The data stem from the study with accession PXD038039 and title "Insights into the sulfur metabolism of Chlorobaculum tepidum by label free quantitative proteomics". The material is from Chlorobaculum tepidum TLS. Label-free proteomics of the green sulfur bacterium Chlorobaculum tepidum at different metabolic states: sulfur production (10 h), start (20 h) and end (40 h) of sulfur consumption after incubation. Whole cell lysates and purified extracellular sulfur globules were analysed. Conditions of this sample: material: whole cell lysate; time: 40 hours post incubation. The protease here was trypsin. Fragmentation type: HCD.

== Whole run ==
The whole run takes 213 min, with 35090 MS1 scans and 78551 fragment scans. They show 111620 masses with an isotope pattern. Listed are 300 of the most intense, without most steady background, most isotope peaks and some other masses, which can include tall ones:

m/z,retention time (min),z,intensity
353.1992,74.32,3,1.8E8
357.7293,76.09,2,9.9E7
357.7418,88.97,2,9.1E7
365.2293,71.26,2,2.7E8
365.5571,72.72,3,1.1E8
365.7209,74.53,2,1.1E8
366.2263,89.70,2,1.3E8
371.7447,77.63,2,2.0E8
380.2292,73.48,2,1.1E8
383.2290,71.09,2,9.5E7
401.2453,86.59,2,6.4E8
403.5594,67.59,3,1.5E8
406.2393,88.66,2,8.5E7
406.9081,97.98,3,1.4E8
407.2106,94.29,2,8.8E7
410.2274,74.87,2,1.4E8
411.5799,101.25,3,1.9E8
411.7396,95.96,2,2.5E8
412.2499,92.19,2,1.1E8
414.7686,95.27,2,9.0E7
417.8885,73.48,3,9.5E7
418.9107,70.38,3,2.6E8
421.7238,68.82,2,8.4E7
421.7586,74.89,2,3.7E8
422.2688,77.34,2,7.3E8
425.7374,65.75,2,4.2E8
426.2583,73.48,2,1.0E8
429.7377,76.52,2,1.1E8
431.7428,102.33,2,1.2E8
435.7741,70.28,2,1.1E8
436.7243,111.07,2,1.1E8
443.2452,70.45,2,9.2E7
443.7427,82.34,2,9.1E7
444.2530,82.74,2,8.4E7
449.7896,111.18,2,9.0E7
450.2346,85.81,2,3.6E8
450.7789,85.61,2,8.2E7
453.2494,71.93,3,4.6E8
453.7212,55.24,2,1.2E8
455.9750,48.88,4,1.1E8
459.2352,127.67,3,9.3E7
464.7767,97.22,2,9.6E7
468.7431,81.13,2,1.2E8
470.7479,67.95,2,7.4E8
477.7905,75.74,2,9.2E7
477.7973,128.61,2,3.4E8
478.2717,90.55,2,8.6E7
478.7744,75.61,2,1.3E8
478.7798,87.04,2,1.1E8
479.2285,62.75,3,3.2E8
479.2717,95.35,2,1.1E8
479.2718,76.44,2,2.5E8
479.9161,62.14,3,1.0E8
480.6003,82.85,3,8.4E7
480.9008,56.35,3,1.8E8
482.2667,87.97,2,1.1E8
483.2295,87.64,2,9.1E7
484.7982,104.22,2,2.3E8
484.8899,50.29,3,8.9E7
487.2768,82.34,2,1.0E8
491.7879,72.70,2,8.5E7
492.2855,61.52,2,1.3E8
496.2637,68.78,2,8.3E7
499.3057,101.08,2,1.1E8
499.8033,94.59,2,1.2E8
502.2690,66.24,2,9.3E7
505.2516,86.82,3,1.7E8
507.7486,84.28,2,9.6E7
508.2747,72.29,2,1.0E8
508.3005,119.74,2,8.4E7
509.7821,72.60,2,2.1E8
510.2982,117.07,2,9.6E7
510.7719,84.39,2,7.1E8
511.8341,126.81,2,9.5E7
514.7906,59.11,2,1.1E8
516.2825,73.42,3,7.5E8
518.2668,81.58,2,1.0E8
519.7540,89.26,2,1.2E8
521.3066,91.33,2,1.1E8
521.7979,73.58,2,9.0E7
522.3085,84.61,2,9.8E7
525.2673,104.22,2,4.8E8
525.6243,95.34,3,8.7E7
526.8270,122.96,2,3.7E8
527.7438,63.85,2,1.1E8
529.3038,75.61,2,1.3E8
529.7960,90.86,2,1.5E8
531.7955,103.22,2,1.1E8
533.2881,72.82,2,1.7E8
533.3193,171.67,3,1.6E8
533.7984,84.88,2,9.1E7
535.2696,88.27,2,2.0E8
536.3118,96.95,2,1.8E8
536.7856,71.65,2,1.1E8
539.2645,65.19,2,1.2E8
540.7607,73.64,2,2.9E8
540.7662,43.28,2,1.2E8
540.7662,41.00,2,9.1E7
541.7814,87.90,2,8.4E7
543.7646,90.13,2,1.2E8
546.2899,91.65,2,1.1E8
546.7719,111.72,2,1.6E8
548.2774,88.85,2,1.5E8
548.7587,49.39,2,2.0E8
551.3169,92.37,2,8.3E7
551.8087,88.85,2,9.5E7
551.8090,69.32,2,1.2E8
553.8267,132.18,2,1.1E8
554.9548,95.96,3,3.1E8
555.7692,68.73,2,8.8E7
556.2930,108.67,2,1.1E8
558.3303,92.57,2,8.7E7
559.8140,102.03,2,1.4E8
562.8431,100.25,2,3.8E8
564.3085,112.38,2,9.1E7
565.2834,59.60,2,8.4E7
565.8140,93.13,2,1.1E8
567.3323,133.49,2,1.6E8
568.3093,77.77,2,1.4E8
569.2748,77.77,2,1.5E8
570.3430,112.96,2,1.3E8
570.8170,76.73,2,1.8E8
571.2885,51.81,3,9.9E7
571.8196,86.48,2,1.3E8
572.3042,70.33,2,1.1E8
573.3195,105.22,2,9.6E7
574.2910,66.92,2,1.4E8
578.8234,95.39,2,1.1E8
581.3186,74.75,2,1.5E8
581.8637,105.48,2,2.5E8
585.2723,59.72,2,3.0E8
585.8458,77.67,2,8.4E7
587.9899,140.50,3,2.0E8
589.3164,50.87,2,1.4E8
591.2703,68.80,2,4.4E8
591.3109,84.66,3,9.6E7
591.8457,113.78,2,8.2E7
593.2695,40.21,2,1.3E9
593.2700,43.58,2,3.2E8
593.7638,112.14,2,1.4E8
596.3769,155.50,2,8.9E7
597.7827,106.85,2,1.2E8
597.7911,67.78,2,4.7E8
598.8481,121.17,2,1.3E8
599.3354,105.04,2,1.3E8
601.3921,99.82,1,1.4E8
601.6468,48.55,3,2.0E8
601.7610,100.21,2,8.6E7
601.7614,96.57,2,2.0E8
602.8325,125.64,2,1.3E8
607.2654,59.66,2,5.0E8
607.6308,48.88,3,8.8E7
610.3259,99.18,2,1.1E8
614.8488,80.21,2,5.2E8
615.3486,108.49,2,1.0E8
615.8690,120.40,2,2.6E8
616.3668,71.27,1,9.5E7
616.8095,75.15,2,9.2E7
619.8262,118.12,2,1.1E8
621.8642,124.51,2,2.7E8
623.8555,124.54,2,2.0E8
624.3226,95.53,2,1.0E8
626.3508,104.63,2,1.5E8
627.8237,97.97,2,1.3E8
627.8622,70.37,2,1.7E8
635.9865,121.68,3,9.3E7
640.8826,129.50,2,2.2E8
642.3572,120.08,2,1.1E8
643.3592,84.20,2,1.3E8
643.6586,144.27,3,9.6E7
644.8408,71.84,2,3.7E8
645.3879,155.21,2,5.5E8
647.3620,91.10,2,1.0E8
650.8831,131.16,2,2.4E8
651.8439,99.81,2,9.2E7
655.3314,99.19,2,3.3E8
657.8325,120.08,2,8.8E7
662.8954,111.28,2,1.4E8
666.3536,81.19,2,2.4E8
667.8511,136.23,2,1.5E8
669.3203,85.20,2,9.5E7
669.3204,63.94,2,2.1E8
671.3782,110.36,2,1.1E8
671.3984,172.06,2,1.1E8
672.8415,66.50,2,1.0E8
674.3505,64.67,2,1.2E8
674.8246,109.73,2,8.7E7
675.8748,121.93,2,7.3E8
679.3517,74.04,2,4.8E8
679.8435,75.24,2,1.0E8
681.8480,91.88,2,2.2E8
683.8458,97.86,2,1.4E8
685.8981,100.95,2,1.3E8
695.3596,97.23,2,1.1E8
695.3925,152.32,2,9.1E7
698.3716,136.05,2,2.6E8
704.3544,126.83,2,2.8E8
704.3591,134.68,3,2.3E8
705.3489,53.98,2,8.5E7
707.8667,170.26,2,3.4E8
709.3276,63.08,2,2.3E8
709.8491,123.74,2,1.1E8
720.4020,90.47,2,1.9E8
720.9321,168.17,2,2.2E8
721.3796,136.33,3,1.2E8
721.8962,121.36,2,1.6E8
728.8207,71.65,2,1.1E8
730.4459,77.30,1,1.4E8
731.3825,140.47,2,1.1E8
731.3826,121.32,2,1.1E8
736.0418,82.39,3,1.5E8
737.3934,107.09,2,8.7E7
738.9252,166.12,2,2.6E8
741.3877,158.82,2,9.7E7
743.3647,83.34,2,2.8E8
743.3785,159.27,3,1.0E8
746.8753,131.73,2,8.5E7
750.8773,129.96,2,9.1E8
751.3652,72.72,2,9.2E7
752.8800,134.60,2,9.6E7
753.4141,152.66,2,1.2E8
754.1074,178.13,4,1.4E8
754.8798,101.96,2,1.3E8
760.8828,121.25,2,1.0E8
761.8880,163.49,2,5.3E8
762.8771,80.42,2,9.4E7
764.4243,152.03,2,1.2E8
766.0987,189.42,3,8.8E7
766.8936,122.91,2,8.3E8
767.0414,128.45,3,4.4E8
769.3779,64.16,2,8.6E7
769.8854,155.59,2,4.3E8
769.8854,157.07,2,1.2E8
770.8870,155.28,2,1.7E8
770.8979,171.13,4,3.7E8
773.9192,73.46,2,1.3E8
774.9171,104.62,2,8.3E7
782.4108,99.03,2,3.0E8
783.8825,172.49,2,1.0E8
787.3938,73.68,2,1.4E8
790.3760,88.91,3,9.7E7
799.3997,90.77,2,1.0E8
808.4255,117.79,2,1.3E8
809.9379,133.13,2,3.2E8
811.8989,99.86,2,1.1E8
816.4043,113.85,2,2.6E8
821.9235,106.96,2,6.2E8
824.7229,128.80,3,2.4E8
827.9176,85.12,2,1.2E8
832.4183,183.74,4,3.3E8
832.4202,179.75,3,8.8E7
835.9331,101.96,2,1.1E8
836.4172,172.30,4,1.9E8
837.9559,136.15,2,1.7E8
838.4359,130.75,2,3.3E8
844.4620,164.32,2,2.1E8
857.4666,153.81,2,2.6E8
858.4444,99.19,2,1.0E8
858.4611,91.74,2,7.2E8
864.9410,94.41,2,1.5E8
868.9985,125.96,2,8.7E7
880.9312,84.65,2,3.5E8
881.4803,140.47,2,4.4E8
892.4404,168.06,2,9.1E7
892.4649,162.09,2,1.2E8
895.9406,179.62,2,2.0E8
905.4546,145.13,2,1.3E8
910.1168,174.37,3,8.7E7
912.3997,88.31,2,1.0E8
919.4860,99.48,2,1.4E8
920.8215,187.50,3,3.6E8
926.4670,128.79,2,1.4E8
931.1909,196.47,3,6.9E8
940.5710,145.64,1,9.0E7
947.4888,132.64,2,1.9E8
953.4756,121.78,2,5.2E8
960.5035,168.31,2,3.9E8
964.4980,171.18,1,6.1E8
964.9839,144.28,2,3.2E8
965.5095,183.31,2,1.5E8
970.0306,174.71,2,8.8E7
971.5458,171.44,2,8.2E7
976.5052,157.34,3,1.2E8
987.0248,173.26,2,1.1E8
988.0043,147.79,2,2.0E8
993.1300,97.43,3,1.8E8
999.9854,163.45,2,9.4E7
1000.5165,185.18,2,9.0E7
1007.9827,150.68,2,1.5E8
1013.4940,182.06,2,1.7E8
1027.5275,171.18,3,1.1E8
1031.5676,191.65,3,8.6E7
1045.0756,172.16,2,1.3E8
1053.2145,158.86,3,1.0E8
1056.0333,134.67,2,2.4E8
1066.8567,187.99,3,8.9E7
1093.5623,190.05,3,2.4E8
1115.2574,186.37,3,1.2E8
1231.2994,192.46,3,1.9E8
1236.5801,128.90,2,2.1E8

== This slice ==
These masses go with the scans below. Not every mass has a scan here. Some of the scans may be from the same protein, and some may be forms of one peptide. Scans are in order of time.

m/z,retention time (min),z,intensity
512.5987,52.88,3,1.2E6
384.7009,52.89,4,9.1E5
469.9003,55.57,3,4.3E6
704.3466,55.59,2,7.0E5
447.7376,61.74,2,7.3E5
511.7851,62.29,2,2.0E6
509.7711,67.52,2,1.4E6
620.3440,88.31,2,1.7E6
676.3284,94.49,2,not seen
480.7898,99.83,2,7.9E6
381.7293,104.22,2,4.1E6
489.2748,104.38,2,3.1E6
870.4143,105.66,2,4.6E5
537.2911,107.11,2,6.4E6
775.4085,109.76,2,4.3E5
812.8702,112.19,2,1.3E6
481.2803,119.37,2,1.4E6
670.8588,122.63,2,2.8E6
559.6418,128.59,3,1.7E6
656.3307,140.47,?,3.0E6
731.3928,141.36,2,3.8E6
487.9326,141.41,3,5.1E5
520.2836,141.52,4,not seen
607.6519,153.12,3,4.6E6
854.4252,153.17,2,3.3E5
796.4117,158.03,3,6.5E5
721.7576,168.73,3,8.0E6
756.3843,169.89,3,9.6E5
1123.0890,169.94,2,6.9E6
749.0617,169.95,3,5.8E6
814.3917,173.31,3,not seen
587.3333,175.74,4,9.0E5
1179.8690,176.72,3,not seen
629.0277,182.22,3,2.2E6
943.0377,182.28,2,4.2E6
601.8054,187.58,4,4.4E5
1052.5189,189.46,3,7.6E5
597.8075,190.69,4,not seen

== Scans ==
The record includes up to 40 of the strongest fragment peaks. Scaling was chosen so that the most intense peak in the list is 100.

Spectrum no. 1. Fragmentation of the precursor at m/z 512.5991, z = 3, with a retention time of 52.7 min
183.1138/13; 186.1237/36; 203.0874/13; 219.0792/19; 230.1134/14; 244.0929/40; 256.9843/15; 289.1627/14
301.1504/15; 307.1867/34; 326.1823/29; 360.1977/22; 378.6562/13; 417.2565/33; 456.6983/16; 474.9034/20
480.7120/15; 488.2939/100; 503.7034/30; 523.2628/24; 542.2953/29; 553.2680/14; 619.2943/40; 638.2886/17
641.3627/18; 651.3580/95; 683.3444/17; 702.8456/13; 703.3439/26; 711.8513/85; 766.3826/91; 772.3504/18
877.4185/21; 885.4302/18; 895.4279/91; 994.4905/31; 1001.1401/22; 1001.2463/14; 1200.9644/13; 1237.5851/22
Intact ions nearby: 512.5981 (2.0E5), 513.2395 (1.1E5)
Ions assigned: 417.2565 = y3 +NRK | 488.2939 = y4 +A | 651.3580 = y5 +Y | 326.1823 = y5 2+ | 766.3826 = y6 +D | 895.4279 = y7 +E | 994.4905 = y8 +V | 1237.5851 = y10 +DQ | 619.2943 = y10 2+ | 683.3444 = y11 2+ +K | 711.8513 = y12 2+ +G | 474.9034 = y12 3+ | 542.2953 = b5 | 641.3627 = b6 +V | 885.4302 = b8 +ED | 877.4185 = y7-H2O | 553.2680 = y9-NH3 2+ | 702.8456 = y12-H2O 2+ | 703.3439 = y12-NH3 2+ | 186.1237 = GK internal | 244.0929 = DQ internal | 301.1504 = GKD internal
Shortlist: {"IGKDQVEDYANRK": "99%"}

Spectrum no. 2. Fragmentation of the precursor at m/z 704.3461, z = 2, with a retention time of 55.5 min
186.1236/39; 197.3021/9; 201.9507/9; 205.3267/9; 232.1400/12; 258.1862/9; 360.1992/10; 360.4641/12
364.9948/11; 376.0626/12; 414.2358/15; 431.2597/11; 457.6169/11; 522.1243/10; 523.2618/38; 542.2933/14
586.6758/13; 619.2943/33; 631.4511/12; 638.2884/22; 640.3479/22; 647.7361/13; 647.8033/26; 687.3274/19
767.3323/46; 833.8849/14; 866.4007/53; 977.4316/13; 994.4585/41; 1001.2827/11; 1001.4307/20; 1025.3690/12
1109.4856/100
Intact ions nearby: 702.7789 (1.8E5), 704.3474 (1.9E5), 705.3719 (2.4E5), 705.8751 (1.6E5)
Against scan 1, this peptide measures about 128.10 Da lighter. Shared peaks include that scan's b5. Moved by the same mass: that scan's y4 to 360.1992 (y3 here), y5 to 523.2618 (y4 here), y6 to 638.2884 (y5 here), y7 to 767.3323 (y6 here), y8 to 866.4007 (y7 here).
Ions assigned: 360.1992 = y3 +ANR | 523.2618 = y4 +Y | 638.2884 = y5 +D | 767.3323 = y6 +E | 866.4007 = y7 +V | 994.4585 = y8 +Q | 1109.4856 = y9 +D | 619.2943 = y10 2+ +K | 647.8033 = y11 2+ +G | 414.2358 = b4 | 542.2933 = b5 +Q | 977.4316 = y8-NH3 | 186.1236 = GK internal
Shortlist: {"IGKDQVEDYANR": "99%"}

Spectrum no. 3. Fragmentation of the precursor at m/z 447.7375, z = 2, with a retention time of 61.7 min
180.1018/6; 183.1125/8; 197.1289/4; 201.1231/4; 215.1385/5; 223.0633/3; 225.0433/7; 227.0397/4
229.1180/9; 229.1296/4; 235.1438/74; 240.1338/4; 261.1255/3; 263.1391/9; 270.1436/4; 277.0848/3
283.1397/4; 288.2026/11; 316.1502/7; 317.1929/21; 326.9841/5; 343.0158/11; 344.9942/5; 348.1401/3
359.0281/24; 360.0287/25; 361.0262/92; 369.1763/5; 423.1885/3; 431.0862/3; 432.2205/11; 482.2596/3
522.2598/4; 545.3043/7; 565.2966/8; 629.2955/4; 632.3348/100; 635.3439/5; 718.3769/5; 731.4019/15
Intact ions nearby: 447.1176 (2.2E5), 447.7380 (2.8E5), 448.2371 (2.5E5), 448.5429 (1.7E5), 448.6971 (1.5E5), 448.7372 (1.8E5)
Ions assigned: 317.1929 = y3 +AAR | 432.2205 = y4 +D | 545.3043 = y5 +L | 632.3348 = y6 +S | 731.4019 = y7 +V | 263.1391 = b2 +YV | 229.1296 = y2-NH3 | 235.1438 = a2 | 183.1125 = SL-H2O internal | 201.1231 = SL internal | 229.1180 = LD internal | 316.1502 = SLD internal
Shortlist: {"YVSLDAAR": "99%"}

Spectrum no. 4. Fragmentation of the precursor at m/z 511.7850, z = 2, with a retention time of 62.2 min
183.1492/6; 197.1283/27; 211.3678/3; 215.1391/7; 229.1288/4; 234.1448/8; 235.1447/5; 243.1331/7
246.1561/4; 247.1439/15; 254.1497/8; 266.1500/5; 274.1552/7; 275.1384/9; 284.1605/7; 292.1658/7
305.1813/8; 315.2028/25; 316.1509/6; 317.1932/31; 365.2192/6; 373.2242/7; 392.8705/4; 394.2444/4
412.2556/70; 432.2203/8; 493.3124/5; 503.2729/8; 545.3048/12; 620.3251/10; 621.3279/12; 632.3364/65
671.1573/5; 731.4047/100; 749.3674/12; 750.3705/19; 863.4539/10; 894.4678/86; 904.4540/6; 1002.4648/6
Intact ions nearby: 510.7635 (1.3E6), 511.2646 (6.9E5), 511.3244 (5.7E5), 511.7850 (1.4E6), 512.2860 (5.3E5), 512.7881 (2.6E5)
Compared with scan 3, the neutral mass is about 128.10 Da heavier. Shared peaks include that scan's y3, y4, y5, y6 and y7.
Ions assigned: 246.1561 = y2 +AR | 317.1932 = y3 +A | 432.2203 = y4 +D | 545.3048 = y5 +L | 632.3364 = y6 +S | 731.4047 = y7 +V | 894.4678 = y8 +Y | 292.1658 = b2 +KY | 229.1288 = y2-NH3 | 274.1552 = b2-H2O | 275.1384 = b2-NH3 | 373.2242 = b3-H2O | 503.2729 = precursor-NH3 2+ | 316.1509 = SLD internal
Shortlist: {"KYVSLDAAR": "99%"}

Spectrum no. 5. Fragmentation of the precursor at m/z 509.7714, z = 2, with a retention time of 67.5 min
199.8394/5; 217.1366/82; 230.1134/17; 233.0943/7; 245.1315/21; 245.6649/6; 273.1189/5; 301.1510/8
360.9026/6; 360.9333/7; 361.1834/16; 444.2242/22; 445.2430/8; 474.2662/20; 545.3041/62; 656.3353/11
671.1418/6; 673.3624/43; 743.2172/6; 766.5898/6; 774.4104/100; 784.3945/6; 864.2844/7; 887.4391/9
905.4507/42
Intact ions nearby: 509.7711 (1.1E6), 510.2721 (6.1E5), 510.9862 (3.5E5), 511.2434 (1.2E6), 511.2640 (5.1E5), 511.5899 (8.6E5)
Ions assigned: 361.1834 = y3 +ADR | 474.2662 = y4 +L | 545.3041 = y5 +A | 673.3624 = y6 +Q | 774.4104 = y7 +T | 905.4507 = y8 +M | 245.1315 = b2 +IM | 273.1189 = y2-NH3 | 656.3353 = y6-NH3 | 887.4391 = y8-H2O | 444.2242 = y8-H2O 2+ | 217.1366 = a2 | 230.1134 = TQ internal | 233.0943 = MT internal | 301.1510 = TQA internal
Shortlist: {"IMTQALADR": "99%"}

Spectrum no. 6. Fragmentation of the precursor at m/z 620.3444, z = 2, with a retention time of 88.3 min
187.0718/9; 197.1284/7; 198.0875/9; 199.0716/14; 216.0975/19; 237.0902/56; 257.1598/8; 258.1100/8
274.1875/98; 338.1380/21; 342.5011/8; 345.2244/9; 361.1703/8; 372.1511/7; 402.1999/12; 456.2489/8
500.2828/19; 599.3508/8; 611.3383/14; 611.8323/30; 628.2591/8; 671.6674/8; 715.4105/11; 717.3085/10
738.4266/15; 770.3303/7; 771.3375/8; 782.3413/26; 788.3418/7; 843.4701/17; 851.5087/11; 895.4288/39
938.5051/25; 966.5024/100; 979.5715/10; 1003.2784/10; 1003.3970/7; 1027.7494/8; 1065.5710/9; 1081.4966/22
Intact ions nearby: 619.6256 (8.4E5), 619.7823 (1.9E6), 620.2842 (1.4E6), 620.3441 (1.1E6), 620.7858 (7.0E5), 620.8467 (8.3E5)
Ions assigned: -
Shortlist: not identified

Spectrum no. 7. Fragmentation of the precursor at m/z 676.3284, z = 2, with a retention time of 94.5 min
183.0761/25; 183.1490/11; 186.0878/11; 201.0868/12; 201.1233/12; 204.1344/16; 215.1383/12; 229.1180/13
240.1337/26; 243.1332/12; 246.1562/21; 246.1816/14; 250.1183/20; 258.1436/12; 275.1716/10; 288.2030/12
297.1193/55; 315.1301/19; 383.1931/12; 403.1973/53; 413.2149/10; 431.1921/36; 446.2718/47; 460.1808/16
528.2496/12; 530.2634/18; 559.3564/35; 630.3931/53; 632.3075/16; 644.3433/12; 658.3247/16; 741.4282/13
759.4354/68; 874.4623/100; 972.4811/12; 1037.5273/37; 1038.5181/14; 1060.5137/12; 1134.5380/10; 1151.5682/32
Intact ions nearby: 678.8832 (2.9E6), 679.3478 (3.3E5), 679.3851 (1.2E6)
Ions assigned: 246.1562 = y2 +AR | 446.2718 = y4 +SI | 559.3564 = y5 +L | 630.3931 = y6 +A | 759.4354 = y7 +E | 874.4623 = y8 +D | 1037.5273 = y9 +Y | 1151.5682 = y10 +N | 201.0868 = b2 +EA | 315.1301 = b3 +N | 741.4282 = y7-H2O | 1134.5380 = y10-NH3 | 183.0761 = b2-H2O | 297.1193 = b3-H2O | 460.1808 = b4-H2O | 186.0878 = AN internal | 201.1233 = LS internal
Shortlist: {"EANYDEALSIAR": "99%"}

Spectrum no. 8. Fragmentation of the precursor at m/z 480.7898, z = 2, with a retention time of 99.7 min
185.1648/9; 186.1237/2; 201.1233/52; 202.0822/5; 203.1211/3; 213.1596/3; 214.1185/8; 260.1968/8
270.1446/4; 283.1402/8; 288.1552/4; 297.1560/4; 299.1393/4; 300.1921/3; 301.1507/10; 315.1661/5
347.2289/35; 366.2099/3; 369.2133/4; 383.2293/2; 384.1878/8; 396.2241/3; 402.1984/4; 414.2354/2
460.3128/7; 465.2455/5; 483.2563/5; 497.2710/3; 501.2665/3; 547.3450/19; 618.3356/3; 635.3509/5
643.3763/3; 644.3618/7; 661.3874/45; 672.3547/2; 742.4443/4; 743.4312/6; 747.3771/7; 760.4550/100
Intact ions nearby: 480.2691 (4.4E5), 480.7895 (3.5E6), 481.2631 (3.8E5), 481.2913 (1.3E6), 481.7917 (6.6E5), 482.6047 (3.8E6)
Ions assigned: 260.1968 = y2 +LK | 347.2289 = y3 +S | 460.3128 = y4 +I | 547.3450 = y5 +S | 661.3874 = y6 +N | 760.4550 = y7 +V | 201.1233 = b2 +SI | 300.1921 = b3 +V | 414.2354 = b4 +N | 501.2665 = b5 +S | 643.3763 = y6-H2O | 644.3618 = y6-NH3 | 742.4443 = y7-H2O | 743.4312 = y7-NH3 | 396.2241 = b4-H2O | 483.2563 = b5-H2O | 185.1648 = IV-CO internal | 186.1237 = VN-CO internal | 202.0822 = NS internal | 213.1596 = IV internal | 214.1185 = VN internal | 270.1446 = SIS-H2O internal | 283.1402 = VNS-H2O internal | 288.1552 = SIS internal | 297.1560 = NSI-H2O internal | 301.1507 = VNS internal | 315.1661 = NSI internal | 402.1984 = NSIS internal
Shortlist: {"SIVNSISLK": "99%"}

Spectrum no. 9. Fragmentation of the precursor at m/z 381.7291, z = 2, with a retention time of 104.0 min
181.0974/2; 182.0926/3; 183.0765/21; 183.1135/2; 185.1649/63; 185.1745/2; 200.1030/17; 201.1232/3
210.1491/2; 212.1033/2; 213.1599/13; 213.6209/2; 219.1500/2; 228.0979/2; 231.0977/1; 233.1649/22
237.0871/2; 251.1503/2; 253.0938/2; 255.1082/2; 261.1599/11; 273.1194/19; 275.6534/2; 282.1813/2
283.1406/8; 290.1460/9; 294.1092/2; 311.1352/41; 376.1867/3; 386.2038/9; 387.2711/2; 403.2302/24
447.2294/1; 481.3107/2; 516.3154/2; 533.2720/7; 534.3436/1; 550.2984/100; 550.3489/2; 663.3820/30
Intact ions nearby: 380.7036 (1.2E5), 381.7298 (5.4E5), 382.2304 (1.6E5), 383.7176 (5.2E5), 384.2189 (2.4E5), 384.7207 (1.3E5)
Ions assigned: -
Shortlist: unassigned

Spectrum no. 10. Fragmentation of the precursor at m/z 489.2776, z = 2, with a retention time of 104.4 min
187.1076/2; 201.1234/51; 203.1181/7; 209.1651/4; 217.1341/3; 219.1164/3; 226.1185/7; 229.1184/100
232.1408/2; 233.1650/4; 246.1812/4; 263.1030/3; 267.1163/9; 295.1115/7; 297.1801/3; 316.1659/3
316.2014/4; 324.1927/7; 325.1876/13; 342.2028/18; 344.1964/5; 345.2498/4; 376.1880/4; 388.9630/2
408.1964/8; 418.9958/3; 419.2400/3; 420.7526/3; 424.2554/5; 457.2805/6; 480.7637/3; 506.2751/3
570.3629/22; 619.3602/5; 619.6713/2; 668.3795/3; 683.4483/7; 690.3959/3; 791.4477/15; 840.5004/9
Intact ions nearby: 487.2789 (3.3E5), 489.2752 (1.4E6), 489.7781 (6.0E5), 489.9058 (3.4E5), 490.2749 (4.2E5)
Ions assigned: 246.1812 = y2 +VK | 345.2498 = y3 +V | 570.3629 = y5 +PQ | 683.4483 = y6 +L | 295.1115 = b2 +M[+15.9949]F | 408.1964 = b3 +L | 344.1964 = b3-CH4SO | 668.3795 = b6-CH4SO | 267.1163 = a2 | 457.2805 = precursor-CH4SO 2+ | 480.7637 = precursor-NH3 2+
Shortlist: {"M[+15.9949]FLPQVVK": "98%"}

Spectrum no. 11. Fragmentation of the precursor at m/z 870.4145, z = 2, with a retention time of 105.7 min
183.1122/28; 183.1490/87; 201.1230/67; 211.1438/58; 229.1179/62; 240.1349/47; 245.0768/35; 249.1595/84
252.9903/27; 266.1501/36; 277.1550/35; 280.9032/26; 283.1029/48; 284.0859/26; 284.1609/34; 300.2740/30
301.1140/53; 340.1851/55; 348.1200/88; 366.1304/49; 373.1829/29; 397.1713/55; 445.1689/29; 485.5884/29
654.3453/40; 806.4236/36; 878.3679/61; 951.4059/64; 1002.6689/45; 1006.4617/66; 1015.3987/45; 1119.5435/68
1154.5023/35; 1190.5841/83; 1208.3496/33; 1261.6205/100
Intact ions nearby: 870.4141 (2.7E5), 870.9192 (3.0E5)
Ions assigned: 878.3679 = y7 | 1006.4617 = y8 +K | 1119.5435 = y9 +L | 1190.5841 = y10 +A | 1261.6205 = y11 +A | 366.1304 = b3 +DSY | 348.1200 = b3-H2O
Shortlist: {"DSYIAALKDEQEAMR": "90%"}

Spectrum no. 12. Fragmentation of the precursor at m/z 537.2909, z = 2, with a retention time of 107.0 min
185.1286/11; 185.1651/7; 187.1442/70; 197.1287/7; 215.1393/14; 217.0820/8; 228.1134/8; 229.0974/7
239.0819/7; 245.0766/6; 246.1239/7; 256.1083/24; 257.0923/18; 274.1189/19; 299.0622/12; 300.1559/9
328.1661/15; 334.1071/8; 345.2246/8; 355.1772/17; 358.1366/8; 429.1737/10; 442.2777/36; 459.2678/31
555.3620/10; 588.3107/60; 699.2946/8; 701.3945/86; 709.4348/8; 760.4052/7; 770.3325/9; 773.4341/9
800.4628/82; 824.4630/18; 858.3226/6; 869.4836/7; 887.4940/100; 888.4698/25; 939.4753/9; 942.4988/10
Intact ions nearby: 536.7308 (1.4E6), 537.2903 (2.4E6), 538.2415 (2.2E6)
Ions assigned: 345.2246 = y3 +GLR | 459.2678 = y4 +N | 588.3107 = y5 +E | 701.3945 = y6 +I | 800.4628 = y7 +V | 887.4940 = y8 +S | 274.1189 = b2 +WS | 869.4836 = y8-H2O | 256.1083 = b2-H2O | 355.1772 = b3-H2O | 246.1239 = a2
Shortlist: {"WSVIENGLR": "99%"}
Apparently also in the isolation window: AIDAM[+15.9949]IPIGR, charge 2, m/z 536.79; its peaks: 185.1286 = b2 | 300.1559 = b3 | 442.2777 = y4 | 555.3620 = y5 | 773.4341 = y7

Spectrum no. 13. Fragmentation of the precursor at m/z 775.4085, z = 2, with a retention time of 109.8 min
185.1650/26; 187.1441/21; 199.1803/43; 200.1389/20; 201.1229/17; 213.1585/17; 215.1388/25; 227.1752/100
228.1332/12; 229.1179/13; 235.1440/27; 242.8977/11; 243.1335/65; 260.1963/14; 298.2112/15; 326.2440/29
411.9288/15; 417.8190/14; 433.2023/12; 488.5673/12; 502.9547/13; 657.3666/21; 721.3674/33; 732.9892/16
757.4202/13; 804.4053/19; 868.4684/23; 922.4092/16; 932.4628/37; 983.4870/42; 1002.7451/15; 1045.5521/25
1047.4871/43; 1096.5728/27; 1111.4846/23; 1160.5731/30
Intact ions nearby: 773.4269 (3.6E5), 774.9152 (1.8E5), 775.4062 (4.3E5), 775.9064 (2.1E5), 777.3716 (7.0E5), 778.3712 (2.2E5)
Ions assigned: 721.3674 = y6 | 1111.4846 = y10 | 227.1752 = b2 +IL | 326.2440 = b3 +V | 657.3666 = y6-CH4SO | 804.4053 = y7-CH4SO | 922.4092 = y8-NH3 | 932.4628 = y9-CH4SO | 1047.4871 = y10-CH4SO | 1160.5731 = y11-CH4SO | 868.4684 = b9-H2O | 199.1803 = a2
Shortlist: {"ILVLDGAM[+15.9949]GTM[+15.9949]IQR": "90%"}

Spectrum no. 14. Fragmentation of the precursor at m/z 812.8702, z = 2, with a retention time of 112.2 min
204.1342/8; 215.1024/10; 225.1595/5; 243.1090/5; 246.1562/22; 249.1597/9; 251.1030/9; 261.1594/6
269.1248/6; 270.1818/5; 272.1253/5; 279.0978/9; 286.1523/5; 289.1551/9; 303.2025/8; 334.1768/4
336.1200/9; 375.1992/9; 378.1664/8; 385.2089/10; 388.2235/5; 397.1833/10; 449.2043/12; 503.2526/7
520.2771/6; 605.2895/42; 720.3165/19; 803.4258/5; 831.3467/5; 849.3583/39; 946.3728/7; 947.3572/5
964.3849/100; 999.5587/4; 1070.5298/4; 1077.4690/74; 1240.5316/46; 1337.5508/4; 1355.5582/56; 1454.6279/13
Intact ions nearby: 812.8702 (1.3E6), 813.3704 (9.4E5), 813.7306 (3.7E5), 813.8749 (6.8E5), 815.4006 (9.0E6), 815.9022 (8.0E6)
Ions assigned: 246.1562 = y2 +AR | 375.1992 = y3 +E | 605.2895 = y5 +TE | 720.3165 = y6 +D | 849.3583 = y7 +E | 964.3849 = y8 +D | 1077.4690 = y9 +I | 1240.5316 = y10 +Y | 1355.5582 = y11 +D | 1454.6279 = y12 +V | 270.1818 = b3 +GIV | 385.2089 = b4 +D | 831.3467 = y7-H2O | 946.3728 = y8-H2O | 947.3572 = y8-NH3 | 1337.5508 = y11-H2O | 215.1024 = VD internal | 251.1030 = DY-CO internal | 279.0978 = DY internal | 378.1664 = VDY internal
Shortlist: {"GIVDYIDEDTEEAR": "99%"}

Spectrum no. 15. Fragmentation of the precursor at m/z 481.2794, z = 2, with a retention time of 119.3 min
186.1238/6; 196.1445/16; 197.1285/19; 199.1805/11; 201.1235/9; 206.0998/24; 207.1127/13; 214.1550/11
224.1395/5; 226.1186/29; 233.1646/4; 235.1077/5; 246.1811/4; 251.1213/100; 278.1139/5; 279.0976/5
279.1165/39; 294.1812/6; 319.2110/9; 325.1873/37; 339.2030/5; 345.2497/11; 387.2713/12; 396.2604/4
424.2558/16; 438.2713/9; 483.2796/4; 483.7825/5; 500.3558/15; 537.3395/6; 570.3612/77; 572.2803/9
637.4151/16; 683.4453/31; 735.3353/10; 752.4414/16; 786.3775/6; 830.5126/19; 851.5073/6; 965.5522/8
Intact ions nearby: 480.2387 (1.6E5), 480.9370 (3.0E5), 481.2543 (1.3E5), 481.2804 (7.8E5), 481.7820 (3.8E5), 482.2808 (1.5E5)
Against scan 10, this peptide measures about 16.00 Da lighter. The peaks in common include that scan's y2, y3, y5 and y6. Moved by the same mass: that scan's b2 to 279.1165.
Ions assigned: 246.1811 = y2 +VK | 345.2497 = y3 +V | 570.3612 = y5 +PQ | 683.4453 = y6 +L | 830.5126 = y7 +F | 279.1165 = b2 +MF | 251.1213 = a2 | 226.1186 = PQ internal | 325.1873 = PQV internal | 339.2030 = LPQ internal | 424.2558 = PQVV internal | 438.2713 = LPQV internal
Shortlist: {"MFLPQVVK": "99%"}
Apparently also in the isolation window: QIAYNVDHLLVR, charge 3, m/z 480.94; its peaks: 387.2713 = y3 | 500.3558 = y4 | 637.4151 = y5 | 752.4414 = y6 | 851.5073 = y7 | 965.5522 = y8

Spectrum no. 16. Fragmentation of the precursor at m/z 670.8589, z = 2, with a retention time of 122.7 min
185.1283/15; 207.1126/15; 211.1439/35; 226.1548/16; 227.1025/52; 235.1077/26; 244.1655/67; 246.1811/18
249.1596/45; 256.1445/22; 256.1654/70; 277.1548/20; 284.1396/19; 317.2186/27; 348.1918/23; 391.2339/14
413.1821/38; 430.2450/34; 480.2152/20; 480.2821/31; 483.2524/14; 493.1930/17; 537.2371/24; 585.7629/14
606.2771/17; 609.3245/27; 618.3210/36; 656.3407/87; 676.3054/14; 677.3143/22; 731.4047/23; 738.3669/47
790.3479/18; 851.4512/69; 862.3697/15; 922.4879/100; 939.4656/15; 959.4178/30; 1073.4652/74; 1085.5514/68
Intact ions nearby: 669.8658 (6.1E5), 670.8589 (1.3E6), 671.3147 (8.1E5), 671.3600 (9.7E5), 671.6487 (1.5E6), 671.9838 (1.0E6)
Ions assigned: 246.1811 = y2 +VK | 317.2186 = y3 +A | 480.2821 = y4 +Y | 609.3245 = y5 +E | 738.3669 = y6 +E | 851.4512 = y7 +I | 922.4879 = y8 +A | 1085.5514 = y9 +Y | 256.1654 = b3 +AAL | 348.1918 = ALY internal | 493.1930 = EEYA internal
Shortlist: {"AALYAIEEYAVK": "99%"}

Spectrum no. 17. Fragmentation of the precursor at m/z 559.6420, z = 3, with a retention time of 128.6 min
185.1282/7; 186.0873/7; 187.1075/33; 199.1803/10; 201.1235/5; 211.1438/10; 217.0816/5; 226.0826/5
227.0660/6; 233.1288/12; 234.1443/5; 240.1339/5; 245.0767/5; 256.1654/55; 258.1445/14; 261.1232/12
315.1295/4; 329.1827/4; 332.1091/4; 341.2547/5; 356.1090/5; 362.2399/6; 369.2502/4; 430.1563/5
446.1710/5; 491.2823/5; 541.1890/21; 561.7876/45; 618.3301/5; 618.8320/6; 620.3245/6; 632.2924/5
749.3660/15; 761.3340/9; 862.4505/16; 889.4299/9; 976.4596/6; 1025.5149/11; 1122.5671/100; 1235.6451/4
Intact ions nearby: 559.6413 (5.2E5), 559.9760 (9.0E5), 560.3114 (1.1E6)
Ions assigned: 234.1443 = y2 +SK | 362.2399 = y3 +K | 491.2823 = y4 +E | 620.3245 = y5 +E | 749.3660 = y6 +E | 862.4505 = y7 +I | 1025.5149 = y8 +Y | 1122.5671 = y9 +P | 561.7876 = y9 2+ | 1235.6451 = y10 +I | 618.3301 = y10 2+ | 187.1075 = b2 +SV | 258.1445 = b3 +A | 329.1827 = b4 +A | 240.1339 = b3-H2O | 185.1282 = AL internal | 211.1438 = IP internal | 233.1288 = PY-CO internal | 256.1654 = AAL internal | 261.1232 = PY internal | 369.2502 = AALI internal | 632.2924 = PYIEE internal | 761.3340 = PYIEEE internal | 618.8320 = y10 2+ 13C
Shortlist: {"SVAALIPYIEEEKSK": "99%"}

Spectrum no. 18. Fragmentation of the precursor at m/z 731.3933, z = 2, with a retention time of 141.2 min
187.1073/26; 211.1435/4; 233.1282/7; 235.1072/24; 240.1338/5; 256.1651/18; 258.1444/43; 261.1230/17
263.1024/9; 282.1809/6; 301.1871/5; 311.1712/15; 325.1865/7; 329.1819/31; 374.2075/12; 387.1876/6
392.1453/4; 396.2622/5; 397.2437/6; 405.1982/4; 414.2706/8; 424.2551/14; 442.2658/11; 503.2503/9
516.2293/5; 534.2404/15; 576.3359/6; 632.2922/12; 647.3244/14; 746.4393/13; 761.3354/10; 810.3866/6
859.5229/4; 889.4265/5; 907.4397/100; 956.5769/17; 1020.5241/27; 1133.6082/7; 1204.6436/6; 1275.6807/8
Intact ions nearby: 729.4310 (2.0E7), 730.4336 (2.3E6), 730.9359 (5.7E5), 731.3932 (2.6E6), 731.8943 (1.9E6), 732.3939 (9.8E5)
Against scan 17, this peptide measures about 215.13 Da lighter. Recurring here: scan 17's b2, b3 and b4. Moved by the same mass: scan 17's y5 to 405.1982 (y3 here), y6 to 534.2404 (y4 here), y7 to 647.3244 (y5 here), y8 to 810.3866 (y6 here), y9 to 907.4397 (y7 here).
Ions assigned: 405.1982 = y3 +EEK | 534.2404 = y4 +E | 647.3244 = y5 +I | 810.3866 = y6 +Y | 907.4397 = y7 +P | 1020.5241 = y8 +I | 1133.6082 = y9 +L | 1204.6436 = y10 +A | 1275.6807 = y11 +A | 187.1073 = b2 +SV | 258.1444 = b3 +A | 329.1819 = b4 +A | 442.2658 = b5 +L | 387.1876 = y3-H2O | 516.2293 = y4-H2O | 889.4265 = y7-H2O | 240.1338 = b3-H2O | 311.1712 = b4-H2O | 424.2551 = b5-H2O | 301.1871 = a4 | 414.2706 = a5 | 211.1435 = IP internal | 233.1282 = PY-CO internal | 256.1651 = AAL internal | 261.1230 = PY internal | 374.2075 = IPY internal | 503.2503 = PYIE internal | 632.2922 = PYIEE internal | 761.3354 = PYIEEE internal
Shortlist: {"SVAALIPYIEEEK": "99%"}
Apparently also in the isolation window: DFENPLGLTINTK, charge 2, m/z 731.39; its peaks: 263.1024 = b2 | 392.1453 = b3 | 576.3359 = y5 | 746.4393 = y7 | 859.5229 = y8 | 956.5769 = y9

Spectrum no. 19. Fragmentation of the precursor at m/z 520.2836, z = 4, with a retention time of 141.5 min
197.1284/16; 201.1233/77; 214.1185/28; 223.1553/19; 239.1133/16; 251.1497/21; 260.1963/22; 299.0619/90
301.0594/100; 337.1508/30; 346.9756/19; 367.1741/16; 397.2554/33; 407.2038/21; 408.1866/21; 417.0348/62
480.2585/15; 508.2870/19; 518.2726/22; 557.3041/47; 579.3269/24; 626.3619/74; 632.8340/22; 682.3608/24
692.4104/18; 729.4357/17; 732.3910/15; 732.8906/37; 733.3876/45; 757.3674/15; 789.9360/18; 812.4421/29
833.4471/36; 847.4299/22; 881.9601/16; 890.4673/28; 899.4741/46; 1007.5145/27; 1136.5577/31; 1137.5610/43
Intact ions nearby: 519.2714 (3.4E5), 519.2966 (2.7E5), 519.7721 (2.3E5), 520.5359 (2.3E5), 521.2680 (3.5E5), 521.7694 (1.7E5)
Ions assigned: 579.3269 = y4 | 692.4104 = y5 +L | 1007.5145 = y8 +GEE | 1136.5577 = y9 +E | 632.8340 = y10 2+ +K | 732.8906 = y12 2+ +SL | 201.1233 = b2 +SI | 733.3876 = y12 2+ 13C | 1137.5610 = y9 13C
Shortlist: {"SIVNSISLKEGEELFKER": "90%"}
Apparently also in the isolation window: GIEGLVHISEM[+15.9949]SWTQHIK, charge 4, m/z 521.02; its peaks: 260.1963 = y2 | 397.2554 = y3 | 626.3619 = y5 | 812.4421 = y6 | 899.4741 = y7

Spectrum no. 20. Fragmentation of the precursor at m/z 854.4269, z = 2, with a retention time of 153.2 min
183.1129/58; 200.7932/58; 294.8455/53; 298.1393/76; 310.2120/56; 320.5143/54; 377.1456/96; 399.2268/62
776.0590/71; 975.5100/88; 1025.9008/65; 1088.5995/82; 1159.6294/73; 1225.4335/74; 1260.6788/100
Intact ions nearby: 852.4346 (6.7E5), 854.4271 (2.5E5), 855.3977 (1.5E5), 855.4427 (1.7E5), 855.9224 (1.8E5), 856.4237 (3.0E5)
Ions assigned: 975.5100 = y8 | 1088.5995 = y9 +L | 1159.6294 = y10 +A | 1260.6788 = y11 +T | 377.1456 = b3 +FND
Shortlist: {"FNDATALLDRIDSEK": "90%"}

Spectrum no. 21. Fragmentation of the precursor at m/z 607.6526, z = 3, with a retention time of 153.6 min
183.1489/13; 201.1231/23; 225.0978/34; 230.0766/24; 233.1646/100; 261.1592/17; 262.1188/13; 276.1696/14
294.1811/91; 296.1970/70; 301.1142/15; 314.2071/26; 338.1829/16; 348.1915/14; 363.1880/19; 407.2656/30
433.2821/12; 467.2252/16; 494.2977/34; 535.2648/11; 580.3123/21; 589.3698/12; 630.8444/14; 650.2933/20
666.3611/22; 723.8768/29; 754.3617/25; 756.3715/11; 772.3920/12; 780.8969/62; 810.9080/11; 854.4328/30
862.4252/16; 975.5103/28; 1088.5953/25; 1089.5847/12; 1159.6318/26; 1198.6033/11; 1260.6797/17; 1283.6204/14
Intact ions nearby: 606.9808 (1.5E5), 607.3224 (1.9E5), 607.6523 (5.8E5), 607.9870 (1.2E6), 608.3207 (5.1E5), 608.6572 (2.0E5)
Relative to scan 20, the neutral mass is about 113.10 Da heavier. Shared peaks include scan 20's y8, y9, y10 and y11.
Ions assigned: 363.1880 = y3 +SEK | 862.4252 = y7 | 975.5103 = y8 +L | 1088.5953 = y9 +L | 1159.6318 = y10 +A | 1260.6797 = y11 +T | 630.8444 = y11 2+ | 666.3611 = y12 2+ +A | 723.8768 = y13 2+ +D | 780.8969 = y14 2+ +N | 854.4328 = y15 2+ +F | 261.1592 = b2 +LF | 233.1646 = a2 | 230.0766 = ND internal | 262.1188 = FN internal | 301.1142 = NDA internal
Shortlist: {"LFNDATALLDRIDSEK": "99%"}

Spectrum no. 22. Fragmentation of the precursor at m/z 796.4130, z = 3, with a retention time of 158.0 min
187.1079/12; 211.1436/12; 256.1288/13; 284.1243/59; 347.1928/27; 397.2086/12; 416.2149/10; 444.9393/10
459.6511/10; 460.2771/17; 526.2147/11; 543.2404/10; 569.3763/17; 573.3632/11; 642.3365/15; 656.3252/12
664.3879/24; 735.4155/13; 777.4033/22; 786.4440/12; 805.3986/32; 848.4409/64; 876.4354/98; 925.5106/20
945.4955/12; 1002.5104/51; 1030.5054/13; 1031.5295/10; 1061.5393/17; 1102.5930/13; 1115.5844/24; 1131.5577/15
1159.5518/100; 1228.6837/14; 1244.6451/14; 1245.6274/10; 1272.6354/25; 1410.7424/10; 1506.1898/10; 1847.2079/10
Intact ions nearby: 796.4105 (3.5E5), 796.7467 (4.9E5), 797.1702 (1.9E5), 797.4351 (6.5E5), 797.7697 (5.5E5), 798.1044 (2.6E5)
Ions assigned: 347.1928 = y3 +AEK | 460.2771 = y4 +I | 573.3632 = y5 +L | 945.4955 = y8 +NEE | 1002.5104 = y9 +G | 1115.5844 = y10 +L | 1228.6837 = y11 +I | 642.3365 = b5 | 805.3986 = b6 +Y | 876.4354 = b7 +A | 1030.5054 = b9 +PG | 1159.5518 = b10 +E | 1272.6354 = b11 +I | 777.4033 = a6 | 848.4409 = a7 | 1131.5577 = a10 | 1244.6451 = a11 | 284.1243 = PGE internal | 397.2086 = PGEI internal
Shortlist: {"RELWGYAPGEILGNEELIAEK": "99%"}
Apparently also in the isolation window: GITNLHVPNDIIIDASM[+15.9949]PVVVR, charge 3, m/z 797.10; its peaks: 569.3763 = y5 | 735.4155 = b7 | 1061.5393 = b10 | 1102.5930 = y10

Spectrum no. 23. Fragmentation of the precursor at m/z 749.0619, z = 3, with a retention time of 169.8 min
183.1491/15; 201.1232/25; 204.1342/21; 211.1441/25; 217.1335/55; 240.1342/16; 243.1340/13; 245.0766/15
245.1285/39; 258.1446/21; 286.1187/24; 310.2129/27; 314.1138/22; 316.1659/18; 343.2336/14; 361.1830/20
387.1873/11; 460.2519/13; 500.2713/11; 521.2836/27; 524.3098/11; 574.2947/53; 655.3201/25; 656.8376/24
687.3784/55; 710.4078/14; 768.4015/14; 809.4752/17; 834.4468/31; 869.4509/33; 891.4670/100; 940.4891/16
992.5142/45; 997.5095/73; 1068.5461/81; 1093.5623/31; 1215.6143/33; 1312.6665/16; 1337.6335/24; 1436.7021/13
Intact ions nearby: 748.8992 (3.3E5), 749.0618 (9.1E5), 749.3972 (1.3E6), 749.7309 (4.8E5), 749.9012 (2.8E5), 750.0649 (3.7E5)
Ions assigned: 361.1830 = y3 +GER | 460.2519 = y4 +V | 574.2947 = y5 +N | 687.3784 = y6 +I | 834.4468 = y7 +F | 891.4670 = y8 +G | 992.5142 = y9 +T | 1093.5623 = y10 +T | 1337.6335 = y12 +DE | 1436.7021 = y13 +V | 201.1232 = b2 +LS | 258.1446 = b3 +G | 500.2713 = b5 +LE | 710.4078 = b7 +PL | 809.4752 = b8 +V | 240.1342 = b3-H2O | 183.1491 = PL-CO internal | 211.1441 = PL internal | 243.1340 = LE internal | 245.0766 = DE internal | 310.2129 = PLV internal | 387.1873 = SGLE internal | 524.3098 = PLVVD internal
Shortlist: {"LSGLEPLVVDETTGFINVGER": "99%"}

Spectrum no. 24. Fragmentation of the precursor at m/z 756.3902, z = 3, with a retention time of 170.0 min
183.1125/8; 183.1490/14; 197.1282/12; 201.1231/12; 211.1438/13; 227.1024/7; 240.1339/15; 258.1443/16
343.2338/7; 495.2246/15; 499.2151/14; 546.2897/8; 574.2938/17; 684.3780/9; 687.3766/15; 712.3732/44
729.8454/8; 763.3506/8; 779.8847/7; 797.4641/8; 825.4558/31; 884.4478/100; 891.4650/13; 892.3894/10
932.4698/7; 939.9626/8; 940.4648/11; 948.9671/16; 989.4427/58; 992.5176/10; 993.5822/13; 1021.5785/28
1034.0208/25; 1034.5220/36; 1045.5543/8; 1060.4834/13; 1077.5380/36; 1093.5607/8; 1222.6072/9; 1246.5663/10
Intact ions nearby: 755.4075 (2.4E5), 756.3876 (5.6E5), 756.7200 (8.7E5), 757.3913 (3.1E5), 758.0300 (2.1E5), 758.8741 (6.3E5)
Against scan 23, the neutral mass is about 21.98 Da heavier. Recurring here: scan 23's b2, b3, y5, y6, y8, y9 and y10.
Ions assigned: 574.2938 = y5 | 687.3766 = y6 +I | 891.4650 = y8 +GF | 992.5176 = y9 +T | 1093.5607 = y10 +T | 1222.6072 = y11 +E | 729.8454 = y13 2+ +VD[+21.9819] | 884.4478 = y16 2+ +PLV | 948.9671 = y17 2+ +E | 1034.0208 = y19 2+ +GL | 1077.5380 = y20 2+ +S | 201.1231 = b2 +LS | 258.1443 = b3 +G | 1045.5543 = b10 | 939.9626 = y17-H2O 2+ | 183.1125 = b2-H2O | 240.1339 = b3-H2O | 183.1490 = PL-CO internal | 211.1438 = PL internal | 227.1024 = EP internal | 546.2897 = PLVVD[+21.9819] internal | 940.4648 = y17-H2O 2+ 13C | 1034.5220 = y19 2+ 13C
Shortlist: {"LSGLEPLVVDETTGFINVGER with a sodium ion in place of a proton (+21.982 Da); the site is not settled": "90%"}

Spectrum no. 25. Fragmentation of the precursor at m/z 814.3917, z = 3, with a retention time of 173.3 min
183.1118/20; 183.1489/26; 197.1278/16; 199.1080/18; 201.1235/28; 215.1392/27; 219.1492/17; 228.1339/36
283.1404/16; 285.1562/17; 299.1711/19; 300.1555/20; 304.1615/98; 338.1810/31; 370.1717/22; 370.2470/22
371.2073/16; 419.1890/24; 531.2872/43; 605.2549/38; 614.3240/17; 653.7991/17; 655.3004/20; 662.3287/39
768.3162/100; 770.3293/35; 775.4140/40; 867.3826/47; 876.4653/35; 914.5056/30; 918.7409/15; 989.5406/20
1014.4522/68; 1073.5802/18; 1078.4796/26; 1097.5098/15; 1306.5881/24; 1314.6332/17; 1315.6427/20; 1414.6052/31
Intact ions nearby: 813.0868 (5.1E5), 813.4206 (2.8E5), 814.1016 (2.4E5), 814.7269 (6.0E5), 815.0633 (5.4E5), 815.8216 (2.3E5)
Ions assigned: 304.1615 = y2 +ER | 419.1890 = y3 +D | 605.2549 = y5 +AD | 768.3162 = y6 +Y | 867.3826 = y7 +V | 1014.4522 = y8 +F | 1414.6052 = y12 | 228.1339 = b3 +GVA | 285.1562 = b4 +G | 1314.6332 = b14 | 283.1404 = PAN internal | 370.1717 = PANS internal | 1315.6427 = b14 13C
Shortlist: {"GVAGIFPANSIGDDIFVYADDER": "90%"}
Apparently also in the isolation window: ISHLGYYDELDM[+15.9949]LTLMGGLER, charge 3, m/z 814.73; its peaks: 201.1235 = b2 | 338.1810 = b3 | 531.2872 = y5 | 662.3287 = y6 | 775.4140 = y7 | 876.4653 = y8 | 989.5406 = y9 | 1078.4796 = b9 | 1306.5881 = b11

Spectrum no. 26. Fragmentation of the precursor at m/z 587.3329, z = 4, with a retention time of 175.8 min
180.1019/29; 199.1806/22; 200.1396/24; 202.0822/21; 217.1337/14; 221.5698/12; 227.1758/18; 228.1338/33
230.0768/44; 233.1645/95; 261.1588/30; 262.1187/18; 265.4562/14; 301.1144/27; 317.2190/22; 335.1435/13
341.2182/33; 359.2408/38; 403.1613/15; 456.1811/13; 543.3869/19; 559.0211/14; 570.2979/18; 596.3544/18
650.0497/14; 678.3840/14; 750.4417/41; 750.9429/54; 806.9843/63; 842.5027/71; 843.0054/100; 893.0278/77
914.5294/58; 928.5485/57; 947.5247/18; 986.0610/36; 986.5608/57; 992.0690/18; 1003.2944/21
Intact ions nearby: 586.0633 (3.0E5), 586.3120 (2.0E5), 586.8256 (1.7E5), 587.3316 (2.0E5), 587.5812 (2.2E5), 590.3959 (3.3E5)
Ions assigned: 317.2190 = y3 +GIK | 543.3869 = y5 +LL | 750.4417 = y13 2+ | 806.9843 = y14 2+ +L | 842.5027 = y15 2+ +A | 893.0278 = y16 2+ +T | 928.5485 = y17 2+ +A | 986.0610 = y18 2+ +D | 261.1588 = b2 +LF | 233.1645 = a2 | 301.1144 = NDA internal | 750.9429 = y13 2+ 13C | 843.0054 = y15 2+ 13C | 986.5608 = y18 2+ 13C
Shortlist: {"LFNDATALLDRIDSEKLLGIK via the M+1 peak": "90%"}

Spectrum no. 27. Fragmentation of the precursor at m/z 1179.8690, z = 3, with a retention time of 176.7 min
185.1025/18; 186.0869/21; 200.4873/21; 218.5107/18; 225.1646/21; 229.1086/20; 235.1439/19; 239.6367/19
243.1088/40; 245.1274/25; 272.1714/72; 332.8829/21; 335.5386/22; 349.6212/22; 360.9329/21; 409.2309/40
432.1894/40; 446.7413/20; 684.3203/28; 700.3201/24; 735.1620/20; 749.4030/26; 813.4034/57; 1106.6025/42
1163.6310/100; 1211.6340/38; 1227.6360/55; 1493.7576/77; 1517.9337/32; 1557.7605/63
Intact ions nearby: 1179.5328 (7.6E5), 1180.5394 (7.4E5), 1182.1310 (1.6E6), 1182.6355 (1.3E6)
Ions assigned: -
Shortlist: unassigned
A peptide near this m/z would explain some peaks: GQGAYM[+15.9949]TDVDGNTYLDYVGSWGPFILGSM[+15.9949]HPR, charge 3, m/z 1179.53; its peaks: 186.0869 = b2 | 243.1088 = b3 | 272.1714 = y2 | 409.2309 = y3 | 700.3201 = y6 | 813.4034 = y7 | 1227.6360 = y11 | 1557.7605 = y14

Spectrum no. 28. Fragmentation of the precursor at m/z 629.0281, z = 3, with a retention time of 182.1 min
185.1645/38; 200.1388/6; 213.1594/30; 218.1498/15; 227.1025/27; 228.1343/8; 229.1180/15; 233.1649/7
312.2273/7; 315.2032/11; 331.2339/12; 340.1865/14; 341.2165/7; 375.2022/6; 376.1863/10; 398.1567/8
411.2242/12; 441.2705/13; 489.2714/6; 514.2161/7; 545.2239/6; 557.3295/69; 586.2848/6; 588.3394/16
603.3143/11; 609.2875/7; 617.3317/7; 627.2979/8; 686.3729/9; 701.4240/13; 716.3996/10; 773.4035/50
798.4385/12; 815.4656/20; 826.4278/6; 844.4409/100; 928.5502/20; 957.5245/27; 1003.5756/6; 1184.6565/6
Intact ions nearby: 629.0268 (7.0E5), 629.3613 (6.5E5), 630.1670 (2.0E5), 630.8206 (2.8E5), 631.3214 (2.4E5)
Ions assigned: 218.1498 = y2 +AK | 331.2339 = y3 +I | 557.3295 = y5 +PE | 686.3729 = y6 +E | 773.4035 = y7 +S | 844.4409 = y8 +A | 957.5245 = y9 +I | 1184.6565 = y11 +NL | 213.1594 = b2 +VI | 312.2273 = b3 +V | 441.2705 = b4 +E | 588.3394 = b5 +F | 701.4240 = b6 +L | 815.4656 = b7 +N | 928.5502 = b8 +L | 200.1388 = y2-H2O | 826.4278 = y8-H2O | 798.4385 = b7-NH3 | 185.1645 = a2 | 227.1025 = EP internal | 228.1343 = LN internal | 229.1180 = VE internal | 340.1865 = PEI internal | 341.2165 = LNL internal | 375.2022 = FLN internal | 376.1863 = VEF internal | 411.2242 = PEIA internal | 489.2714 = IVEF internal
Shortlist: {"VIVEFLNLIASEPEIAK": "99%"}

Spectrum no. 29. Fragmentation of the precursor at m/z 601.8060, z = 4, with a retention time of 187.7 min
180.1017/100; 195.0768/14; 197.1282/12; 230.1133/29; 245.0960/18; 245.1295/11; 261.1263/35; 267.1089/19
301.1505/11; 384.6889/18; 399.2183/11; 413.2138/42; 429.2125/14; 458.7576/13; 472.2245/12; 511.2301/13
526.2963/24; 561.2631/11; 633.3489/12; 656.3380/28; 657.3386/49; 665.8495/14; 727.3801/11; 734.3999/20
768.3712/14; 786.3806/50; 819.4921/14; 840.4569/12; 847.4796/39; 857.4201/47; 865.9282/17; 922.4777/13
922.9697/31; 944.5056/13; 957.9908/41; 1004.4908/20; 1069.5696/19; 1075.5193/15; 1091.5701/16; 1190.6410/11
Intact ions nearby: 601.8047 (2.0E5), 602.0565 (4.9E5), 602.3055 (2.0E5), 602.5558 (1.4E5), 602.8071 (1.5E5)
Ions assigned: 413.2138 = y3 +HEK | 526.2963 = y4 +L | 657.3386 = y5 +M | 786.3806 = y6 +E | 857.4201 = y7 +A | 429.2125 = y7 2+ | 1004.4908 = y8 +F | 1075.5193 = y9 +A | 865.9282 = y15 2+ | 922.4777 = y16 2+ +L | 957.9908 = y17 2+ +A | 261.1263 = b2 +IM[+15.9949] | 768.3712 = y6-H2O | 384.6889 = y6-H2O 2+ | 197.1282 = b2-CH4SO | 472.2245 = b4-H2O | 656.3380 = b6-H2O | 727.3801 = b7-H2O | 230.1133 = TQ internal | 245.1295 = ML internal | 267.1089 = HE internal | 301.1505 = TQA internal | 511.2301 = EMLH internal
Shortlist: {"IM[+15.9949]TQALADRLAEAFAEMLHEK": "99%"}

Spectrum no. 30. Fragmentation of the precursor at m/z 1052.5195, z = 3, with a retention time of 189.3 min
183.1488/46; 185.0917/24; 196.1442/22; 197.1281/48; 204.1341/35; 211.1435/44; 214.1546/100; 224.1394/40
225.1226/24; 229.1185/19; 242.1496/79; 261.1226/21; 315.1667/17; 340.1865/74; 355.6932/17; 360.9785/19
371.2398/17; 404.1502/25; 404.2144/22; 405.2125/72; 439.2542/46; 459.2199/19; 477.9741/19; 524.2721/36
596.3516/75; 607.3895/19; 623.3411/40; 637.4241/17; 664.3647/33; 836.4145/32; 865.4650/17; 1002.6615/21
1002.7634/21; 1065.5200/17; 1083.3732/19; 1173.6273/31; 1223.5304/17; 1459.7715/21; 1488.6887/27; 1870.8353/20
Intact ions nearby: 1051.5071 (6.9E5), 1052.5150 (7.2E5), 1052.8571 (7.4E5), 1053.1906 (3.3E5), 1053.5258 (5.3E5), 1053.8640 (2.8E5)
Ions assigned: 204.1341 = y2 +GK | 404.2144 = y4 +AE | 664.3647 = y6 +LF | 836.4145 = y8 +GD | 1488.6887 = y14 | 242.1496 = b2 +QL | 405.2125 = b3 +Y | 315.1667 = y3-H2O | 224.1394 = b2-H2O | 225.1226 = b2-NH3 | 214.1546 = a2 | 340.1865 = PLE internal | 439.2542 = PLEV internal | 524.2721 = PSPLE internal | 623.3411 = PSPLEV internal
Shortlist: {"QLYPSPLEVIEGPLMNGMNHVGDLFAEGK": "90%"}

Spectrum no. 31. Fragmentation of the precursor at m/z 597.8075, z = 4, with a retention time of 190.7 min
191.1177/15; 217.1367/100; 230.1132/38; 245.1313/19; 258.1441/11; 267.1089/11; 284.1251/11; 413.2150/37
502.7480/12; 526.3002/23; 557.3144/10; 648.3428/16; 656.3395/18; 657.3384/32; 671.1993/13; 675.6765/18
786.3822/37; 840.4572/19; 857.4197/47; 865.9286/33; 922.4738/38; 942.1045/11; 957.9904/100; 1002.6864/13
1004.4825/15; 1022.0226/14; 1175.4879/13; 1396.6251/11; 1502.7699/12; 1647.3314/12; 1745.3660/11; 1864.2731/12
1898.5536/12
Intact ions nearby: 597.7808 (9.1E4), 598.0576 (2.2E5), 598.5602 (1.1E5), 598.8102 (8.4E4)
Against scan 29, the neutral mass is about 15.99 Da lighter. Recurring here: scan 29's y4, y5, y6, y7, y8, y15 2+, y16 2+ and y17 2+. Shifted by that mass: that scan's b2 to 245.1313.
Ions assigned: 413.2150 = y3 +HEK | 526.3002 = y4 +L | 657.3384 = y5 +M | 786.3822 = y6 +E | 857.4197 = y7 +A | 1004.4825 = y8 +F | 502.7480 = y8 2+ | 865.9286 = y15 2+ | 922.4738 = y16 2+ +L | 957.9904 = y17 2+ +A | 1022.0226 = y18 2+ +Q | 245.1313 = b2 +IM | 557.3144 = b10 2+ | 258.1441 = y2-H2O | 648.3428 = b12-H2O 2+ | 217.1367 = a2 | 230.1132 = TQ internal | 267.1089 = HE internal
Shortlist: {"IMTQALADRLAEAFAEMLHEK": "99%"}

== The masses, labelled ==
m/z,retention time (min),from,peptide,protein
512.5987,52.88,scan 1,IGKDQVEDYANRK,metH
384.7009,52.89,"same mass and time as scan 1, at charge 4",IGKDQVEDYANRK,metH
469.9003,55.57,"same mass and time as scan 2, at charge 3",IGKDQVEDYANR,metH
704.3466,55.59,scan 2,IGKDQVEDYANR,metH
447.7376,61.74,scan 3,YVSLDAAR,metH
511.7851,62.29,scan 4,KYVSLDAAR,metH
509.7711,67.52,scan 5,IMTQALADR,metH
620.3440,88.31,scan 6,unknown,-
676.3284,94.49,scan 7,EANYDEALSIAR,metH
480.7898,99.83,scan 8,SIVNSISLK,metH
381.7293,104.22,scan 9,unknown,-
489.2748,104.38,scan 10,M[+15.9949]FLPQVVK,metH
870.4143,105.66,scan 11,DSYIAALKDEQEAMR,metH
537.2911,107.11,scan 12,WSVIENGLR,metH
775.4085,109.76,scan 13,ILVLDGAM[+15.9949]GTM[+15.9949]IQR,metH
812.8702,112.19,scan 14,GIVDYIDEDTEEAR,metH
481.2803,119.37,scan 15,MFLPQVVK,metH
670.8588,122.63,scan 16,AALYAIEEYAVK,metH
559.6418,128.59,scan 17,SVAALIPYIEEEKSK,metH
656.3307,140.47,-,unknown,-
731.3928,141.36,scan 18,SVAALIPYIEEEK,metH
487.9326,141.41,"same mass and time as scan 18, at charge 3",SVAALIPYIEEEK,metH
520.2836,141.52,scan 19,SIVNSISLKEGEELFKER,metH
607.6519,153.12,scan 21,LFNDATALLDRIDSEK,metH
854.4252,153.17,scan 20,FNDATALLDRIDSEK,metH
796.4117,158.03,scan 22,RELWGYAPGEILGNEELIAEK,metH
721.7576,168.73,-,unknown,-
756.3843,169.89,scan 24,"LSGLEPLVVDETTGFINVGER and a sodium ion in place of a proton (+21.982 Da), position not fixed by the fragments",metH
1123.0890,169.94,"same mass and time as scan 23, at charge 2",LSGLEPLVVDETTGFINVGER,metH
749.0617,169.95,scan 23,LSGLEPLVVDETTGFINVGER,metH
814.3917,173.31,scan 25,GVAGIFPANSIGDDIFVYADDER,metH
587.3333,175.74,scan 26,LFNDATALLDRIDSEKLLGIK via the M+1 peak,metH
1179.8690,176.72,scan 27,unknown,-
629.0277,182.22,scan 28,VIVEFLNLIASEPEIAK,metH
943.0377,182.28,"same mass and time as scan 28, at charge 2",VIVEFLNLIASEPEIAK,metH
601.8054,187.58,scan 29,IM[+15.9949]TQALADRLAEAFAEMLHEK,metH
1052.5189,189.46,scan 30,QLYPSPLEVIEGPLMNGMNHVGDLFAEGK,metH
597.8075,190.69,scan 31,IMTQALADRLAEAFAEMLHEK,metH

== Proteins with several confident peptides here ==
- Scans 1, 2, 3, 4, 5, 7, 8, 10, 11, 12, 13, 14, 15, 16, 17, 18, 19, 20, 21, 22, 23, 24, 25, 26, 28, 29, 30 and 31: 25 peptides of Methionine synthase (metH, Q8KBD1). These scans cover residues 13-26, 188-199, 340-360, 375-386, 410-426, 436-444, 450-467, 666-716, 724-738, 877-891, 902-910, 977-1020, 1087-1107, 1110-1130 and 1196-1208 of its 1228 residues.